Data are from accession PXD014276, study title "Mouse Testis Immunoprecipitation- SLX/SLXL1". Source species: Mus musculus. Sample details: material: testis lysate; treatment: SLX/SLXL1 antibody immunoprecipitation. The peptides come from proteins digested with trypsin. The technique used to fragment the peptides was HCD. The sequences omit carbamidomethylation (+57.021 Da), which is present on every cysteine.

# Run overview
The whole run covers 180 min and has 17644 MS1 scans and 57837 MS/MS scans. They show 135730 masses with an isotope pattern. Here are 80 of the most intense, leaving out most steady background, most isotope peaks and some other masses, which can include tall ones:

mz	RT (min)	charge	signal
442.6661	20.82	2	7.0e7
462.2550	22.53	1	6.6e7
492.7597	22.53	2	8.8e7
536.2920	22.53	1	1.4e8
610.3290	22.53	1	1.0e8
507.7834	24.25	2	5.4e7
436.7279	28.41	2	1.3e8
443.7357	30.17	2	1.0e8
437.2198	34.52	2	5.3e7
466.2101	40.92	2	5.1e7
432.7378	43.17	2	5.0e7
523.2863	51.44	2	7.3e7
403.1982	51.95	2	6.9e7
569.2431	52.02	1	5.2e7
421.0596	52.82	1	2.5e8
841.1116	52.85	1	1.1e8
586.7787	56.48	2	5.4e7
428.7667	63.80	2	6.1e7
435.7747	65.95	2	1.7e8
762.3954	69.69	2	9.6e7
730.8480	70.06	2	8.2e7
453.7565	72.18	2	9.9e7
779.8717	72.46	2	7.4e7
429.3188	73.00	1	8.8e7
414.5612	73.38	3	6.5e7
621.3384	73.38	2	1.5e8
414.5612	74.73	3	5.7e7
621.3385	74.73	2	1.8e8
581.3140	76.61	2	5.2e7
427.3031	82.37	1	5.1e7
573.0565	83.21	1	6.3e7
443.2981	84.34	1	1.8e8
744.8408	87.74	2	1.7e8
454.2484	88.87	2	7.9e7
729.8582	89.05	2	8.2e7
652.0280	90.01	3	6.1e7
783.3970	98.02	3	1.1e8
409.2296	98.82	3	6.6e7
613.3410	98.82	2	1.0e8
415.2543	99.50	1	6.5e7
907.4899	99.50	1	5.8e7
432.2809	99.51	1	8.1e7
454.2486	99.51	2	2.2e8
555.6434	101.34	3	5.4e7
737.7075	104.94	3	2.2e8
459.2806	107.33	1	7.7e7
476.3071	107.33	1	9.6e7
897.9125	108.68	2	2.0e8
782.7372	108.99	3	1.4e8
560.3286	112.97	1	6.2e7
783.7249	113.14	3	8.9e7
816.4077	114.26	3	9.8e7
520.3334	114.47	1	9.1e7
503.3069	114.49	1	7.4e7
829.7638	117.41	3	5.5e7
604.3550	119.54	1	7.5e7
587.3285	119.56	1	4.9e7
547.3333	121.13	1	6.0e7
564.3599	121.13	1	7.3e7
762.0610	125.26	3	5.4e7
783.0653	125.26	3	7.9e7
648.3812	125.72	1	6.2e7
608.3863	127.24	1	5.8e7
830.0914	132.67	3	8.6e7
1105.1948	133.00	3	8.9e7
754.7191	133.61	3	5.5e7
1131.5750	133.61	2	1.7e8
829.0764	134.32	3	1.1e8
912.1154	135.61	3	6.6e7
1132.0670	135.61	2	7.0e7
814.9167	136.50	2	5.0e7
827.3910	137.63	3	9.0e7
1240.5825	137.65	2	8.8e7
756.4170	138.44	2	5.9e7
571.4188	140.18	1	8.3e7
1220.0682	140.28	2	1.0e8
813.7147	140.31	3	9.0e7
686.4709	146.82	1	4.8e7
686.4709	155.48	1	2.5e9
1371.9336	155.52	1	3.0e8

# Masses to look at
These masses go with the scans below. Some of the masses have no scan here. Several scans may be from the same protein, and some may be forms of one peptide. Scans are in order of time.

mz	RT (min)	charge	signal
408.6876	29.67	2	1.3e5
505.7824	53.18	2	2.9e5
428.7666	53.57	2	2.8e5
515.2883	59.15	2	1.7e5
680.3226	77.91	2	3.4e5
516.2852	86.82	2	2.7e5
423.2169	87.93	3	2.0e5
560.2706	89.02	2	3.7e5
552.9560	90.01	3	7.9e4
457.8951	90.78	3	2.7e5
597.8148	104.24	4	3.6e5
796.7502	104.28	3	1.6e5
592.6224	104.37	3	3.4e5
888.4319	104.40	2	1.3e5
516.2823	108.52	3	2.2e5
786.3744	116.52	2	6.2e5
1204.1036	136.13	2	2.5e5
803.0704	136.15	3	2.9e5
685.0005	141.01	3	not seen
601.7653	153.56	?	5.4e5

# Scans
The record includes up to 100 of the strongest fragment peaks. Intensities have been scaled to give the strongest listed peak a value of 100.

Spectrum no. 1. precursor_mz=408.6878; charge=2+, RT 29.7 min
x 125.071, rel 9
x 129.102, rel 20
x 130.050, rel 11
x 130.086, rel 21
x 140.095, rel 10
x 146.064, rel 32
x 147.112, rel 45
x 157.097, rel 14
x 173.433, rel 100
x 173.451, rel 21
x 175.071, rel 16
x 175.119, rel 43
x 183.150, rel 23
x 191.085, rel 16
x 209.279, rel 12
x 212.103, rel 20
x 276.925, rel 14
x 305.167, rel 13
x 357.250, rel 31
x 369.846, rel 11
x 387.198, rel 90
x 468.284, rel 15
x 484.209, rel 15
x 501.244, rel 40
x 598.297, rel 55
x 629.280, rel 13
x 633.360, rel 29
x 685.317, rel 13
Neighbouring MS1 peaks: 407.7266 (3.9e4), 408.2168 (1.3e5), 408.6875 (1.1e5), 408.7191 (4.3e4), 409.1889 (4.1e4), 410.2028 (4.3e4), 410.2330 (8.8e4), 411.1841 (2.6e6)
What it could be:
#1 MSPNPDR, probability 99%
From: Tetratricopeptide repeat protein 21B (Ttc21b, Q0HA38)
Matched peaks:
y1	175.12
y3	387.20
y4	501.24
y5	598.30
y6	685.32
y4-NH3	484.21
a2	191.09

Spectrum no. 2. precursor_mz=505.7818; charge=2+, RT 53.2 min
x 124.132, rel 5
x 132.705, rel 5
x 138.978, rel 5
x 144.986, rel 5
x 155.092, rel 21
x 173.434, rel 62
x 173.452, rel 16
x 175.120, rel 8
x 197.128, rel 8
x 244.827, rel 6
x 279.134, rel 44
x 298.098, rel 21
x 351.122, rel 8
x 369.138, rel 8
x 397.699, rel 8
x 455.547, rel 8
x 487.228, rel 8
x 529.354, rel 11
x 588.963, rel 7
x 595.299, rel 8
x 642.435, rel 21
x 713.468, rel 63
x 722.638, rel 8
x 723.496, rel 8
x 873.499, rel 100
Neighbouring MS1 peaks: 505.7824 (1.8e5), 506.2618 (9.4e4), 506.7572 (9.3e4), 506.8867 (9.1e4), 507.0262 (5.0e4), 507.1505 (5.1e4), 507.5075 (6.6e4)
What it could be:
#1 HCALLLQR, probability 99%
From: Tetratricopeptide repeat protein 21B (Ttc21b, Q0HA38)
Matched peaks:
y1	175.12
y4	529.35
y5	642.44
y6	713.47
y7	873.50
b2	298.10
b3	369.14
b5	595.30
b3-H2O	351.12

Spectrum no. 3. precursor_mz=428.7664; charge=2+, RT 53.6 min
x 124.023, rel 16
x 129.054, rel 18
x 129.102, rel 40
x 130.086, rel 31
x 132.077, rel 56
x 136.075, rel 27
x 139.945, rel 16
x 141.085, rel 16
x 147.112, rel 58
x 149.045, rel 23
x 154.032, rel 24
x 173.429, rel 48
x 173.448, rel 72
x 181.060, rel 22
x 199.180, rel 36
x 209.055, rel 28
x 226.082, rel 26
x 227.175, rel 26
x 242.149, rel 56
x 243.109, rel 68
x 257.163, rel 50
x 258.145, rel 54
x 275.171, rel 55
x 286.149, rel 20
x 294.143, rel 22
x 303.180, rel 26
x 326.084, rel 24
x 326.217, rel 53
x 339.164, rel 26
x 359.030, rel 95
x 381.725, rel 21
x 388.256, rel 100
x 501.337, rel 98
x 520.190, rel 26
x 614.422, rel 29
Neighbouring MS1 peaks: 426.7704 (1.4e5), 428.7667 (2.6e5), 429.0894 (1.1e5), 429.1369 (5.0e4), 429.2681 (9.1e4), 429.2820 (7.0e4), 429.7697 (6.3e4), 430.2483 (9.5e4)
What it could be:
#1 NQLILQK, probability 95%
From: Tetratricopeptide repeat protein 21B (Ttc21b, Q0HA38)
Matched peaks:
y1	147.11
y2	275.17
y3	388.26
y4	501.34
y5	614.42
b2	243.11
y1-H2O	129.10
y1-NH3	130.09
y2-NH3	258.15
b2-NH3	226.08
b3-NH3	339.16

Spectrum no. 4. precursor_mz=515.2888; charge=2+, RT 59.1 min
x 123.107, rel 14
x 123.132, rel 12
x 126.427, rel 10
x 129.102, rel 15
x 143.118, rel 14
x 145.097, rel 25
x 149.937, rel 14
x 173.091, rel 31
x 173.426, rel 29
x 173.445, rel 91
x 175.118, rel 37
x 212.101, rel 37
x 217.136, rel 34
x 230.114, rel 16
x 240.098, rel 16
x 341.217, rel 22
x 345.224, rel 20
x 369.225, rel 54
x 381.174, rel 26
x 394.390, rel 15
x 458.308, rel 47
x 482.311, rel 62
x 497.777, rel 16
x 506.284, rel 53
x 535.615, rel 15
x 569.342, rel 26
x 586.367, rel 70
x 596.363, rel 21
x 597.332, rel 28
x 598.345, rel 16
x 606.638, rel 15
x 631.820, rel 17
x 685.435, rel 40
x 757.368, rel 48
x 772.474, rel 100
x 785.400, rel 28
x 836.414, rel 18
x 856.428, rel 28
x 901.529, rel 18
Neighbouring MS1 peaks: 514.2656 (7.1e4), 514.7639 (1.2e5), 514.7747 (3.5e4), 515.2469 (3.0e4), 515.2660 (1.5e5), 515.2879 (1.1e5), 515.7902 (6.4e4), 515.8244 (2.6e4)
What it could be:
#1 QESVQLAVR, probability 99%
From: Tetratricopeptide repeat protein 21B (Ttc21b, Q0HA38)
Matched peaks:
y1	175.12
y3	345.22
y4	458.31
y5	586.37
y6	685.44
y7	772.47
y5-NH3	569.34
b2-H2O	240.10
a2	230.11
prec-H2O++	506.28
internal VQL	341.22
Further peaks fit a co-eluting peptide: TAVCDIPPR [z=2] - b2 173.09, y3 369.23, y4 482.31, y5 597.33, y6 757.37, y7 856.43

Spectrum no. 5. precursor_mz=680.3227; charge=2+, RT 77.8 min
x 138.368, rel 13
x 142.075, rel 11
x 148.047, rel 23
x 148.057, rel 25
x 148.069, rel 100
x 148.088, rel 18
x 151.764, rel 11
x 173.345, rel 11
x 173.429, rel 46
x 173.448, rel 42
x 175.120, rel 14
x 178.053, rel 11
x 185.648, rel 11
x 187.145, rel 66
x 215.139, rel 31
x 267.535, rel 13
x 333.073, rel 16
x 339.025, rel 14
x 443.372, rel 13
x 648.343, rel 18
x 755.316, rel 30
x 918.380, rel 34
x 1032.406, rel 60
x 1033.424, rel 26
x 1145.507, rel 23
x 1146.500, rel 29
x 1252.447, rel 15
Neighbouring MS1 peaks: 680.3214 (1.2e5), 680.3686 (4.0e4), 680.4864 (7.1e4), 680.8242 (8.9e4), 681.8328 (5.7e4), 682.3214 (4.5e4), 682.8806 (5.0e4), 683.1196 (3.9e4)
What it could be:
#1 TLINYYCQER, probability 99%
From: Tetratricopeptide repeat protein 21B (Ttc21b, Q0HA38)
Matched peaks:
y1	175.12
y5	755.32
y6	918.38
y8	1145.51
b2	215.14
a2	187.15
y8 13C	1146.50

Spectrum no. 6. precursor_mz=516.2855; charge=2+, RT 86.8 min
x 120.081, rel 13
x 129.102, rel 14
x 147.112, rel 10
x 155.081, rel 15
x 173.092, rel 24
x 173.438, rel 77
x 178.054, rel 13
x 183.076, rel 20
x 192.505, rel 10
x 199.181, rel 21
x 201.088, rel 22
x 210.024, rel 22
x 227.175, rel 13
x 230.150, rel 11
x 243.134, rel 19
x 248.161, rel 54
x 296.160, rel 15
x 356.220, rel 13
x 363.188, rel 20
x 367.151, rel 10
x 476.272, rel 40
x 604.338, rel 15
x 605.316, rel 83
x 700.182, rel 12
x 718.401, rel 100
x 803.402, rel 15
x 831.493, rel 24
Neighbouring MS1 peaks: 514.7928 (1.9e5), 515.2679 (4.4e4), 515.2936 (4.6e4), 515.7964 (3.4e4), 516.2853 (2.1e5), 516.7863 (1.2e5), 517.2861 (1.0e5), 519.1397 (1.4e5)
What it could be:
#1 EAILELDTK, probability 99%
From: Tetratricopeptide repeat protein 21B (Ttc21b, Q0HA38)
Matched peaks:
y1	147.11
y2	248.16
y3	363.19
y4	476.27
y5	605.32
y6	718.40
y7	831.49
b2	201.09
y1-H2O	129.10
y2-H2O	230.15
b2-H2O	183.08
b3-H2O	296.16
a2	173.09
internal IL-CO	199.18
internal IL	227.18
internal LE	243.13
internal ILE	356.22

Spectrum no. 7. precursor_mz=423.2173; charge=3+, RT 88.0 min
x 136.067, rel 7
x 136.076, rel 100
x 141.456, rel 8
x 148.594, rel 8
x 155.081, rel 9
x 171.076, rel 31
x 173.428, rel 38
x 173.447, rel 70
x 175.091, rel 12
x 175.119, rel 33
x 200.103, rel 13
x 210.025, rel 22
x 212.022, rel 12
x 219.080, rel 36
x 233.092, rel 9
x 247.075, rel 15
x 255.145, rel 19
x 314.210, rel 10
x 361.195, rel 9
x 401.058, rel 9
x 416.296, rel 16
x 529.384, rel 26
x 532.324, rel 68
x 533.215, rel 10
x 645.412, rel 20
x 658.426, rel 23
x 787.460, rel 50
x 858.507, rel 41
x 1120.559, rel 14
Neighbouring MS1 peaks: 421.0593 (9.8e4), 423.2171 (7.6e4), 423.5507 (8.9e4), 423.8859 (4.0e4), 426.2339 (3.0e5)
What it could be:
#1 YDMAEELLKR, probability 99%
From: Tetratricopeptide repeat protein 21B (Ttc21b, Q0HA38)
Matched peaks:
y1	175.12
y3	416.30
y4	529.38
y5	658.43
y6	787.46
y7	858.51
Imm-Y	136.08

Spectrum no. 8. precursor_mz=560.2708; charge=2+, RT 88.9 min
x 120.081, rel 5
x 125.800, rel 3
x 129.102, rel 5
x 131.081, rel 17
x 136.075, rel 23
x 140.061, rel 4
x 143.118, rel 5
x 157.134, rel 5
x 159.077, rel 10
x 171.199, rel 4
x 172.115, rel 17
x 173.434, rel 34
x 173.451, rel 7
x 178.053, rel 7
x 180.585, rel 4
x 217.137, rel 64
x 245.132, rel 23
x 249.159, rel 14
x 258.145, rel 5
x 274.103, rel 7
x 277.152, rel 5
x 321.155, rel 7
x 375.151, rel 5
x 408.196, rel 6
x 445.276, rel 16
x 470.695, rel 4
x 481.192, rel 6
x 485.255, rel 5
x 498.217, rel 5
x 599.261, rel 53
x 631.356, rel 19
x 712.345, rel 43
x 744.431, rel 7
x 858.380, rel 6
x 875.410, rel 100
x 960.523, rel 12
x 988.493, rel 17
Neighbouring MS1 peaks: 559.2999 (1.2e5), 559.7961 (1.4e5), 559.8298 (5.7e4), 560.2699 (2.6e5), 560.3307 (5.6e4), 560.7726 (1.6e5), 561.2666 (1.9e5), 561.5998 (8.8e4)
What it could be:
#1 MLYITCYR, probability 99%
From: Tetratricopeptide repeat protein 21B (Ttc21b, Q0HA38)
Matched peaks:
y3	498.22
y4	599.26
y5	712.35
y6	875.41
y7	988.49
b2	245.13
b3	408.20
y2-NH3	321.16
y3-NH3	481.19
y6-NH3	858.38
a2	217.14
Imm-Y	136.08
Further peaks fit a co-eluting peptide: SADTLWGIQK [z=2] - b2 159.08, b3 274.10, b4 375.15, y4 445.28, y5 631.36, y8 960.52

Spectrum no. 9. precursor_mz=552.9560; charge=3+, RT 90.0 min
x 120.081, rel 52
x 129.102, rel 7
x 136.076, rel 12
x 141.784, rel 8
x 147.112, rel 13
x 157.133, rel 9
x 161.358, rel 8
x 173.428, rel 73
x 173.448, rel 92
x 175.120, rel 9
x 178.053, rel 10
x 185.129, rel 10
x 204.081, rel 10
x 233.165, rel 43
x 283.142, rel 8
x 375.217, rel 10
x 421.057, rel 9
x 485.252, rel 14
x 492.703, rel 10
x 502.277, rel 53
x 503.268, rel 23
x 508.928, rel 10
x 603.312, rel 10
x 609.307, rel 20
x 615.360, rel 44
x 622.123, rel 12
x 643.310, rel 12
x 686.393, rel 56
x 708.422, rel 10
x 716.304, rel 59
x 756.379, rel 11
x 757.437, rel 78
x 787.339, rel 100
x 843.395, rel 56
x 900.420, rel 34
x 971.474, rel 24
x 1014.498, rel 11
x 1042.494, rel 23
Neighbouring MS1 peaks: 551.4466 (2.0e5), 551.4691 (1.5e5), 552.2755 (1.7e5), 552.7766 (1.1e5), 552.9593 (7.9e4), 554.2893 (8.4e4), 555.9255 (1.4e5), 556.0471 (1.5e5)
What it could be:
#1 MERPSDAIAALQQAR, probability 99%
From: Tetratricopeptide repeat protein 21B (Ttc21b, Q0HA38)
Matched peaks:
y1	175.12
y4	502.28
y5	615.36
y6	686.39
y7	757.44
b6	716.30
b7	787.34
b8	900.42
b9	971.47
b10	1042.49
y4-NH3	485.25
internal AI-CO	157.13
internal AI	185.13

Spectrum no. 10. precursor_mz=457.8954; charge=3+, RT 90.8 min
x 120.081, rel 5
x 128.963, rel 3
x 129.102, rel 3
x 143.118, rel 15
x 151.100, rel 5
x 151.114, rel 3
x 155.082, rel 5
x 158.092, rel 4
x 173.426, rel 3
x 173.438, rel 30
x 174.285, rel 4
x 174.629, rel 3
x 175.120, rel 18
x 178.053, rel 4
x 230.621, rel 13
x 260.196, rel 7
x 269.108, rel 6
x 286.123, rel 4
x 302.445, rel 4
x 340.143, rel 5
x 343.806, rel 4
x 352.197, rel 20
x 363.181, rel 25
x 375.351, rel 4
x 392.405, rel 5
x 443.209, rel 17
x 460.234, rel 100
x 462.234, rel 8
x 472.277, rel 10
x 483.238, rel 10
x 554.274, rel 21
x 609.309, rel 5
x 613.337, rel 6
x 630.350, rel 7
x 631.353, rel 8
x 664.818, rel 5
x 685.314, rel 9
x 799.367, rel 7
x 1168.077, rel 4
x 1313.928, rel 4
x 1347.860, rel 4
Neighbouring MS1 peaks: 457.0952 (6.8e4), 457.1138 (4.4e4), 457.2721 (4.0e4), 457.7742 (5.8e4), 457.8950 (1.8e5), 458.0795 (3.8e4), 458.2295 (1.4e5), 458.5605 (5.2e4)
What it could be:
#1 TLHMAMNLPGMR, probability 99%
From: Tetratricopeptide repeat protein 21B (Ttc21b, Q0HA38)
Matched peaks:
y1	175.12
y3	363.18
y4	460.23
y4++	230.62
b3	352.20
b4	483.24
b5	554.27
b6	685.31
b7	799.37
y1-NH3	158.09
y4-NH3	443.21
internal PG	155.08
internal HM	269.11
internal PGM	286.12
internal HMA	340.14

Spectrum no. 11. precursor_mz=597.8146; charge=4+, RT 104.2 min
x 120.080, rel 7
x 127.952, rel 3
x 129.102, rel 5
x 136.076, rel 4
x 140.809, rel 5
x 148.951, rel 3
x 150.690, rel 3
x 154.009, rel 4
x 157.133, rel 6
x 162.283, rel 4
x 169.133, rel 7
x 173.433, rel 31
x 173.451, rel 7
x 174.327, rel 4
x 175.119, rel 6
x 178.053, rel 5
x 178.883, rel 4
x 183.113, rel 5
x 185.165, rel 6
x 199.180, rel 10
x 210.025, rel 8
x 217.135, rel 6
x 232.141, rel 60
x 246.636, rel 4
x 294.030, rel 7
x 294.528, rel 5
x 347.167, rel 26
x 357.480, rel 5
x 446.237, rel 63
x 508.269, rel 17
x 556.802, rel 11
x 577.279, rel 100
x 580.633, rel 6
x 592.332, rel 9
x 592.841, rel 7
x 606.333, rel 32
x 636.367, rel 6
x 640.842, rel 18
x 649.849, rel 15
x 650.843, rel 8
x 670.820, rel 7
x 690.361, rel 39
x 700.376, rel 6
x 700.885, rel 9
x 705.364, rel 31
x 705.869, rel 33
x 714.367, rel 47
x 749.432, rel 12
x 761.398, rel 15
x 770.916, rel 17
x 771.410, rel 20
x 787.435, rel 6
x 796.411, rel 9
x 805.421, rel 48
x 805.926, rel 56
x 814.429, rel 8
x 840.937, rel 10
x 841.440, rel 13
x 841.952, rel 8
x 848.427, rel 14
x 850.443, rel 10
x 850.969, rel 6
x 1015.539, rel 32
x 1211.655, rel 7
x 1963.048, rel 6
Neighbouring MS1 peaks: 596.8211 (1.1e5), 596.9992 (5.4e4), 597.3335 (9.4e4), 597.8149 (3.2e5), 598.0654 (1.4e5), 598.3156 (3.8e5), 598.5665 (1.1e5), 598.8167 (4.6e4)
What it could be:
#1 VLQHSLAHEPVSELSALMVDGR, probability 99%
From: Tetratricopeptide repeat protein 21B (Ttc21b, Q0HA38)
Matched peaks:
y1	175.12
y2	232.14
y3	347.17
y4	446.24
y5	577.28
y6	690.36
y7	761.40
y8	848.43
b7	749.43
b9	1015.54
b9++	508.27
b10++	556.80
b11	1211.66
b11++	606.33
b12++	649.85
b13++	714.37
b14++	770.92
b15++	814.43
b12-H2O++	640.84
b13-H2O++	705.36
b15-H2O++	805.42
b16-H2O++	840.94
b16-NH3++	841.44
a2	185.17
b13-H2O++ 13C	705.87
b15-H2O++ 13C	805.93

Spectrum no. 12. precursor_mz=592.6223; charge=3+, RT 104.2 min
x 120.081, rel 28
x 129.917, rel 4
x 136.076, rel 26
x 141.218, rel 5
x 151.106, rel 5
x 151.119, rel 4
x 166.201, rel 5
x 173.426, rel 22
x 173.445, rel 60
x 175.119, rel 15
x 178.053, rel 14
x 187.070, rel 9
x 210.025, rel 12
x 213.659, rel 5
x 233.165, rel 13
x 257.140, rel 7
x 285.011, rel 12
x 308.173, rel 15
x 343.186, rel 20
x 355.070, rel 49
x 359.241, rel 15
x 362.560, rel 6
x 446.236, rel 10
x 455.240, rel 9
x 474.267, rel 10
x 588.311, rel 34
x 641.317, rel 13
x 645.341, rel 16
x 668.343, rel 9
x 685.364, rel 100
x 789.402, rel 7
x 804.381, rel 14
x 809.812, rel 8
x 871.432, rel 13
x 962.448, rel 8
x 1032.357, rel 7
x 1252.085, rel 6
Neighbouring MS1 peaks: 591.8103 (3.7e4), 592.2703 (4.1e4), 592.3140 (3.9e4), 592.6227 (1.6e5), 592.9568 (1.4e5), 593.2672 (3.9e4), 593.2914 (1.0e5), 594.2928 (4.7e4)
What it could be:
#1 GLHFWYTGEPNDALR, probability 99%
From: Tetratricopeptide repeat protein 21B (Ttc21b, Q0HA38)
Matched peaks:
y1	175.12
y3	359.24
y4	474.27
y5	588.31
y6	685.36
y6++	343.19
y8	871.43
b3	308.17
b4	455.24
b5	641.32
b6	804.38
b8	962.45
y6-NH3	668.34
internal GE	187.07
Imm-F	120.08
Imm-Y	136.08

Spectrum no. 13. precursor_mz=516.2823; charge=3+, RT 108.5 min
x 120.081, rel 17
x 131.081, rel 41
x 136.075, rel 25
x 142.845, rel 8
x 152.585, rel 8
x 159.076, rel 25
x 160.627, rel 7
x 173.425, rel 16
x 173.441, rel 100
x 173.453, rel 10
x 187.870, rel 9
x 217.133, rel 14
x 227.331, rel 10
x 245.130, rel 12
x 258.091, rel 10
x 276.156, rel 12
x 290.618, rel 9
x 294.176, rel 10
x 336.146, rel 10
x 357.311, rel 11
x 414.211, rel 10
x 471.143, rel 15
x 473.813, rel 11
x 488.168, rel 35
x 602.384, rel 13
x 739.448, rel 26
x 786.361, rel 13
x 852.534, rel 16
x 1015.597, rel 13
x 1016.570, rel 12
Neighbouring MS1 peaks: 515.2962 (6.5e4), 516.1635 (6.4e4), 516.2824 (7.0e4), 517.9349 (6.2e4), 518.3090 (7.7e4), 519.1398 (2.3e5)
What it could be:
#1 SAELMYLHAVLATK, probability 90%
From: Tetratricopeptide repeat protein 21B (Ttc21b, Q0HA38)
Matched peaks:
y6	602.38
y7	739.45
y8	852.53
y9	1015.60
b2	159.08
a2	131.08
Imm-Y	136.08

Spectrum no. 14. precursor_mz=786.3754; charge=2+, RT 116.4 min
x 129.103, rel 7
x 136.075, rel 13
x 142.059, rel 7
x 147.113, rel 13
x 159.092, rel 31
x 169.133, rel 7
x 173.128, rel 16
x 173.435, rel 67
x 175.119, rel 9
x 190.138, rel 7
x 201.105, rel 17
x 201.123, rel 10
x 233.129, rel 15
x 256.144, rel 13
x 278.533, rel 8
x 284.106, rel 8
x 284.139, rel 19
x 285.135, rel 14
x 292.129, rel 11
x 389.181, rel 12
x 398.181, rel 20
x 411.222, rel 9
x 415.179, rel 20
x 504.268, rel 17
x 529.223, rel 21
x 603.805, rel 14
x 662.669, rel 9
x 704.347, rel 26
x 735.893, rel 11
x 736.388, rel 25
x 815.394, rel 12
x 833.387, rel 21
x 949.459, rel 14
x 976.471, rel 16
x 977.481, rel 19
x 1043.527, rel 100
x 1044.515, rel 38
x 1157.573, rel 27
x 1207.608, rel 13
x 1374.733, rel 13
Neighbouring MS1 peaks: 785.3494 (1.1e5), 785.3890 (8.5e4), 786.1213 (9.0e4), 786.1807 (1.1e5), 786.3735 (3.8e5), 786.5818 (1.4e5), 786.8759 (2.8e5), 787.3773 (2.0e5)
What it could be:
#1 MPWNPIEAEDLEK, probability 99%
From: Tetratricopeptide repeat protein 21B (Ttc21b, Q0HA38)
Matched peaks:
y1	147.11
y4	504.27
y6	704.35
y7	833.39
y9	1043.53
y10	1157.57
b3	415.18
b4	529.22
y1-H2O	129.10
a2	201.11
internal PW-CO	256.14
internal PW	284.14
internal PWN	398.18
internal PIEA	411.22
Imm-W	159.09

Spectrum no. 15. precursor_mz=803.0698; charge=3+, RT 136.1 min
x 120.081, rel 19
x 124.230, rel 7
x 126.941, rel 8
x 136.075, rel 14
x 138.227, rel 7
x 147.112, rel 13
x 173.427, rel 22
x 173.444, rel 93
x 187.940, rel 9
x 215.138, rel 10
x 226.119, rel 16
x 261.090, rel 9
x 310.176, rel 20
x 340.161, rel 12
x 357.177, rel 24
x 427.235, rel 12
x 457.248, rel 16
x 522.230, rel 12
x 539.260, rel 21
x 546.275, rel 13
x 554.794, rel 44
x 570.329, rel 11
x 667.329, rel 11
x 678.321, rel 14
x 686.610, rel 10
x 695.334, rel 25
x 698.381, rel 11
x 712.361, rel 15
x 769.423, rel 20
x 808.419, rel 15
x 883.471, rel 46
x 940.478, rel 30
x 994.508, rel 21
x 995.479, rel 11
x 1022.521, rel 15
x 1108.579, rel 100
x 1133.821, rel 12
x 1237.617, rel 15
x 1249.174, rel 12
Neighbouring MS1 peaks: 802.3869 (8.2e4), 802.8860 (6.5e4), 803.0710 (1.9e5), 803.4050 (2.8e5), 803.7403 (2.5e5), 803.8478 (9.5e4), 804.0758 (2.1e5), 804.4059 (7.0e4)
What it could be:
#1 LENLGNALDVMEPQNAQLFYK, probability 99%
From: Tetratricopeptide repeat protein 21B (Ttc21b, Q0HA38)
Matched peaks:
y1	147.11
y2	310.18
y3	457.25
y4	570.33
y5	698.38
y6	769.42
y7	883.47
y9	1108.58
y9++	554.79
y10	1237.62
b3	357.18
b7	712.36
b9	940.48
y8-NH3	994.51
y9-NH3++	546.28
b7-NH3	695.33
b8-NH3	808.42
b10-NH3	1022.52
a2	215.14
internal PQ	226.12
internal ME	261.09
internal PQN	340.16
internal PQNAQ	539.26
Imm-F	120.08
Imm-Y	136.08

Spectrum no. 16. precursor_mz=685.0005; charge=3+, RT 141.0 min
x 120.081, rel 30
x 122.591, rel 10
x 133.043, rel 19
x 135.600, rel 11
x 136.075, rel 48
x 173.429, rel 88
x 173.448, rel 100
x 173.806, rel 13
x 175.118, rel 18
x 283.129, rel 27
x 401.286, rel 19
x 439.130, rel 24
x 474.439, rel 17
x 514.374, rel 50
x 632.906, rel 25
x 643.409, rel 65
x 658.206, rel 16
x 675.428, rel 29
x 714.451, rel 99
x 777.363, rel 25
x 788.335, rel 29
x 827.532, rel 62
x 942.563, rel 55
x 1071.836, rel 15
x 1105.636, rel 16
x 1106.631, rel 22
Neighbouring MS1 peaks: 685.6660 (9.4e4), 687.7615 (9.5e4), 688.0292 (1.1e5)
What it could be:
#1 SGQQNCLCYDLAELLLR, probability 99%
From: Tetratricopeptide repeat protein 21B (Ttc21b, Q0HA38)
Matched peaks:
y1	175.12
y3	401.29
y4	514.37
y5	643.41
y6	714.45
y7	827.53
y8	942.56
y9	1105.64
b7	788.34
internal CYD	439.13
Imm-C(cam)	133.04
Imm-Y	136.08
y9 13C	1106.63

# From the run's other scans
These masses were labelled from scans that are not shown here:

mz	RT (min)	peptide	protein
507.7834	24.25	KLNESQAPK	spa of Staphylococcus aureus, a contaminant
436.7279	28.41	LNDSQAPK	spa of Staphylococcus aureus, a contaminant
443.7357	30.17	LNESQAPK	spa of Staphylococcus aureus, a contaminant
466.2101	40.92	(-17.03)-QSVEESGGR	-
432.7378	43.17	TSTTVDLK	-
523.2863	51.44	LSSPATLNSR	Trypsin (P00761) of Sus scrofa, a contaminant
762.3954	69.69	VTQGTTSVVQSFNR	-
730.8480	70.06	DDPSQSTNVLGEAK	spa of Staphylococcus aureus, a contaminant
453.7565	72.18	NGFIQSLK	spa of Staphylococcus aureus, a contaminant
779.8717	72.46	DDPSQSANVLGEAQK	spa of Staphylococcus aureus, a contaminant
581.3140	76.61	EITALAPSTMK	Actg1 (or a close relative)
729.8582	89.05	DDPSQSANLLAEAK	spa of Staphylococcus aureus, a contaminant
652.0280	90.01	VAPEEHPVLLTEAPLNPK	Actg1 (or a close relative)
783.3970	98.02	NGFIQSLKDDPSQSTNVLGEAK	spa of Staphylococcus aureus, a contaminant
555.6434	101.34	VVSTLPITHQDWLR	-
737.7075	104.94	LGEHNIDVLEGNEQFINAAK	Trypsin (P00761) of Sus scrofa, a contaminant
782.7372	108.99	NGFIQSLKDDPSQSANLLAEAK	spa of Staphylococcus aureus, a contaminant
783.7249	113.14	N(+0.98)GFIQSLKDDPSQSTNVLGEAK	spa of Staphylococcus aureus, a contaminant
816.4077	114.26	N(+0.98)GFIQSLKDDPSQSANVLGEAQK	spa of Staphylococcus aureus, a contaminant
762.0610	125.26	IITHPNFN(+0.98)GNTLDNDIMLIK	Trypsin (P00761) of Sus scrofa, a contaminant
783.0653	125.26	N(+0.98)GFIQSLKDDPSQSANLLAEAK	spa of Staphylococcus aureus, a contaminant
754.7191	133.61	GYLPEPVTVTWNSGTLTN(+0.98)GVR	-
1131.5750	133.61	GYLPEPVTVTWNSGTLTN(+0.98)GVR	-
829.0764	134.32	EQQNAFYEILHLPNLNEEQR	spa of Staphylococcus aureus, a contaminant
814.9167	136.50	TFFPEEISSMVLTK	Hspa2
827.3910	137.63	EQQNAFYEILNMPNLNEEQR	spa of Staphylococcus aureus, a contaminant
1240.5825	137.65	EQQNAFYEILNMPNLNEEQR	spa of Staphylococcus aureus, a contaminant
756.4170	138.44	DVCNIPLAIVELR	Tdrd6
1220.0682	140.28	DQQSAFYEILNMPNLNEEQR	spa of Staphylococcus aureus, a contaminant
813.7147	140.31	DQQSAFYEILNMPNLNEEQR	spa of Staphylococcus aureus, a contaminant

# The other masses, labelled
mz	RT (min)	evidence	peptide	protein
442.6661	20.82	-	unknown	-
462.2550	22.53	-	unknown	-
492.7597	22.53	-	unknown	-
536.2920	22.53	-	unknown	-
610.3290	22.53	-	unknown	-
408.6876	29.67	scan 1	MSPNPDR	Ttc21b
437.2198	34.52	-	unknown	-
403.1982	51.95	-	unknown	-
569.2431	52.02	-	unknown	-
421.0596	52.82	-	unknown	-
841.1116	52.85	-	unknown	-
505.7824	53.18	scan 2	HCALLLQR	Ttc21b
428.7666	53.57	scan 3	NQLILQK	Ttc21b
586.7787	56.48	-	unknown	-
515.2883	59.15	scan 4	QESVQLAVR	Ttc21b
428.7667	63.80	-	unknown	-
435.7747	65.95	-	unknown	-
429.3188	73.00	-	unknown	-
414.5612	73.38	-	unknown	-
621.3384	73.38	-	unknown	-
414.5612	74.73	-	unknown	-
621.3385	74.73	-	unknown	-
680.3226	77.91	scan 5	TLINYYCQER	Ttc21b
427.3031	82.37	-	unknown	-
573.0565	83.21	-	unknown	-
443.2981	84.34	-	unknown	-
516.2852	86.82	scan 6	EAILELDTK	Ttc21b
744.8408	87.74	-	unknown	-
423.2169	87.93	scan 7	YDMAEELLKR	Ttc21b
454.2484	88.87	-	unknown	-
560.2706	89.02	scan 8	MLYITCYR	Ttc21b
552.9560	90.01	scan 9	MERPSDAIAALQQAR	Ttc21b
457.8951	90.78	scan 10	TLHMAMNLPGMR	Ttc21b
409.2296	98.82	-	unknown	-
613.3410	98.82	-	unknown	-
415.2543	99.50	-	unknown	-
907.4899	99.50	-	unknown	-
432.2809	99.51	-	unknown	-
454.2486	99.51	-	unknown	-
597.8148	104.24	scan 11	VLQHSLAHEPVSELSALMVDGR	Ttc21b
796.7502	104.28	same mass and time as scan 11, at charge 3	VLQHSLAHEPVSELSALMVDGR	Ttc21b
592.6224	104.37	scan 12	GLHFWYTGEPNDALR	Ttc21b
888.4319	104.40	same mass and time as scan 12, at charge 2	GLHFWYTGEPNDALR	Ttc21b
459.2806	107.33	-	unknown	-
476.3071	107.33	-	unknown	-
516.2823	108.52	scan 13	SAELMYLHAVLATK	Ttc21b
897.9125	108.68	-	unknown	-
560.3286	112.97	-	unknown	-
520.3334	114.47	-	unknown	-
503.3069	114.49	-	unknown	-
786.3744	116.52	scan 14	MPWNPIEAEDLEK	Ttc21b
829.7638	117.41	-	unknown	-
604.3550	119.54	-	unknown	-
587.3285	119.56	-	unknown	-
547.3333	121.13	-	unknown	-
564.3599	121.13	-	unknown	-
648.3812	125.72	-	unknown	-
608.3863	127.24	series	likely an ethoxylated polymer, one of a series 44.026 Da apart in neutral mass	-
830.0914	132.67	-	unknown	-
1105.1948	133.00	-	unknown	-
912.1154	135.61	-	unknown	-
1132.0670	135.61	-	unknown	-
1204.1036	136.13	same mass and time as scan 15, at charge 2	LENLGNALDVMEPQNAQLFYK	Ttc21b
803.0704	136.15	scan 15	LENLGNALDVMEPQNAQLFYK	Ttc21b
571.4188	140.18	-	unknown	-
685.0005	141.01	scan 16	SGQQNCLCYDLAELLLR	Ttc21b
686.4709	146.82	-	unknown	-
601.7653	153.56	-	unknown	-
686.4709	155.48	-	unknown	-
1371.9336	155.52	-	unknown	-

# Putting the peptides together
- Scans 1, 2, 3, 4, 5, 6, 7, 8, 9, 10, 11, 12, 13, 14, 15 and 16: 16 peptides of Tetratricopeptide repeat protein 21B (Ttc21b, Q0HA38). These scans cover residues 8-17, 83-98, 270-290, 302-308, 394-407, 585-596, 705-712, 784-800, 810-831, 843-857, 939-946, 1029-1043, 1093-1101, 1185-1197 and 1212-1221 of its 1315 residues.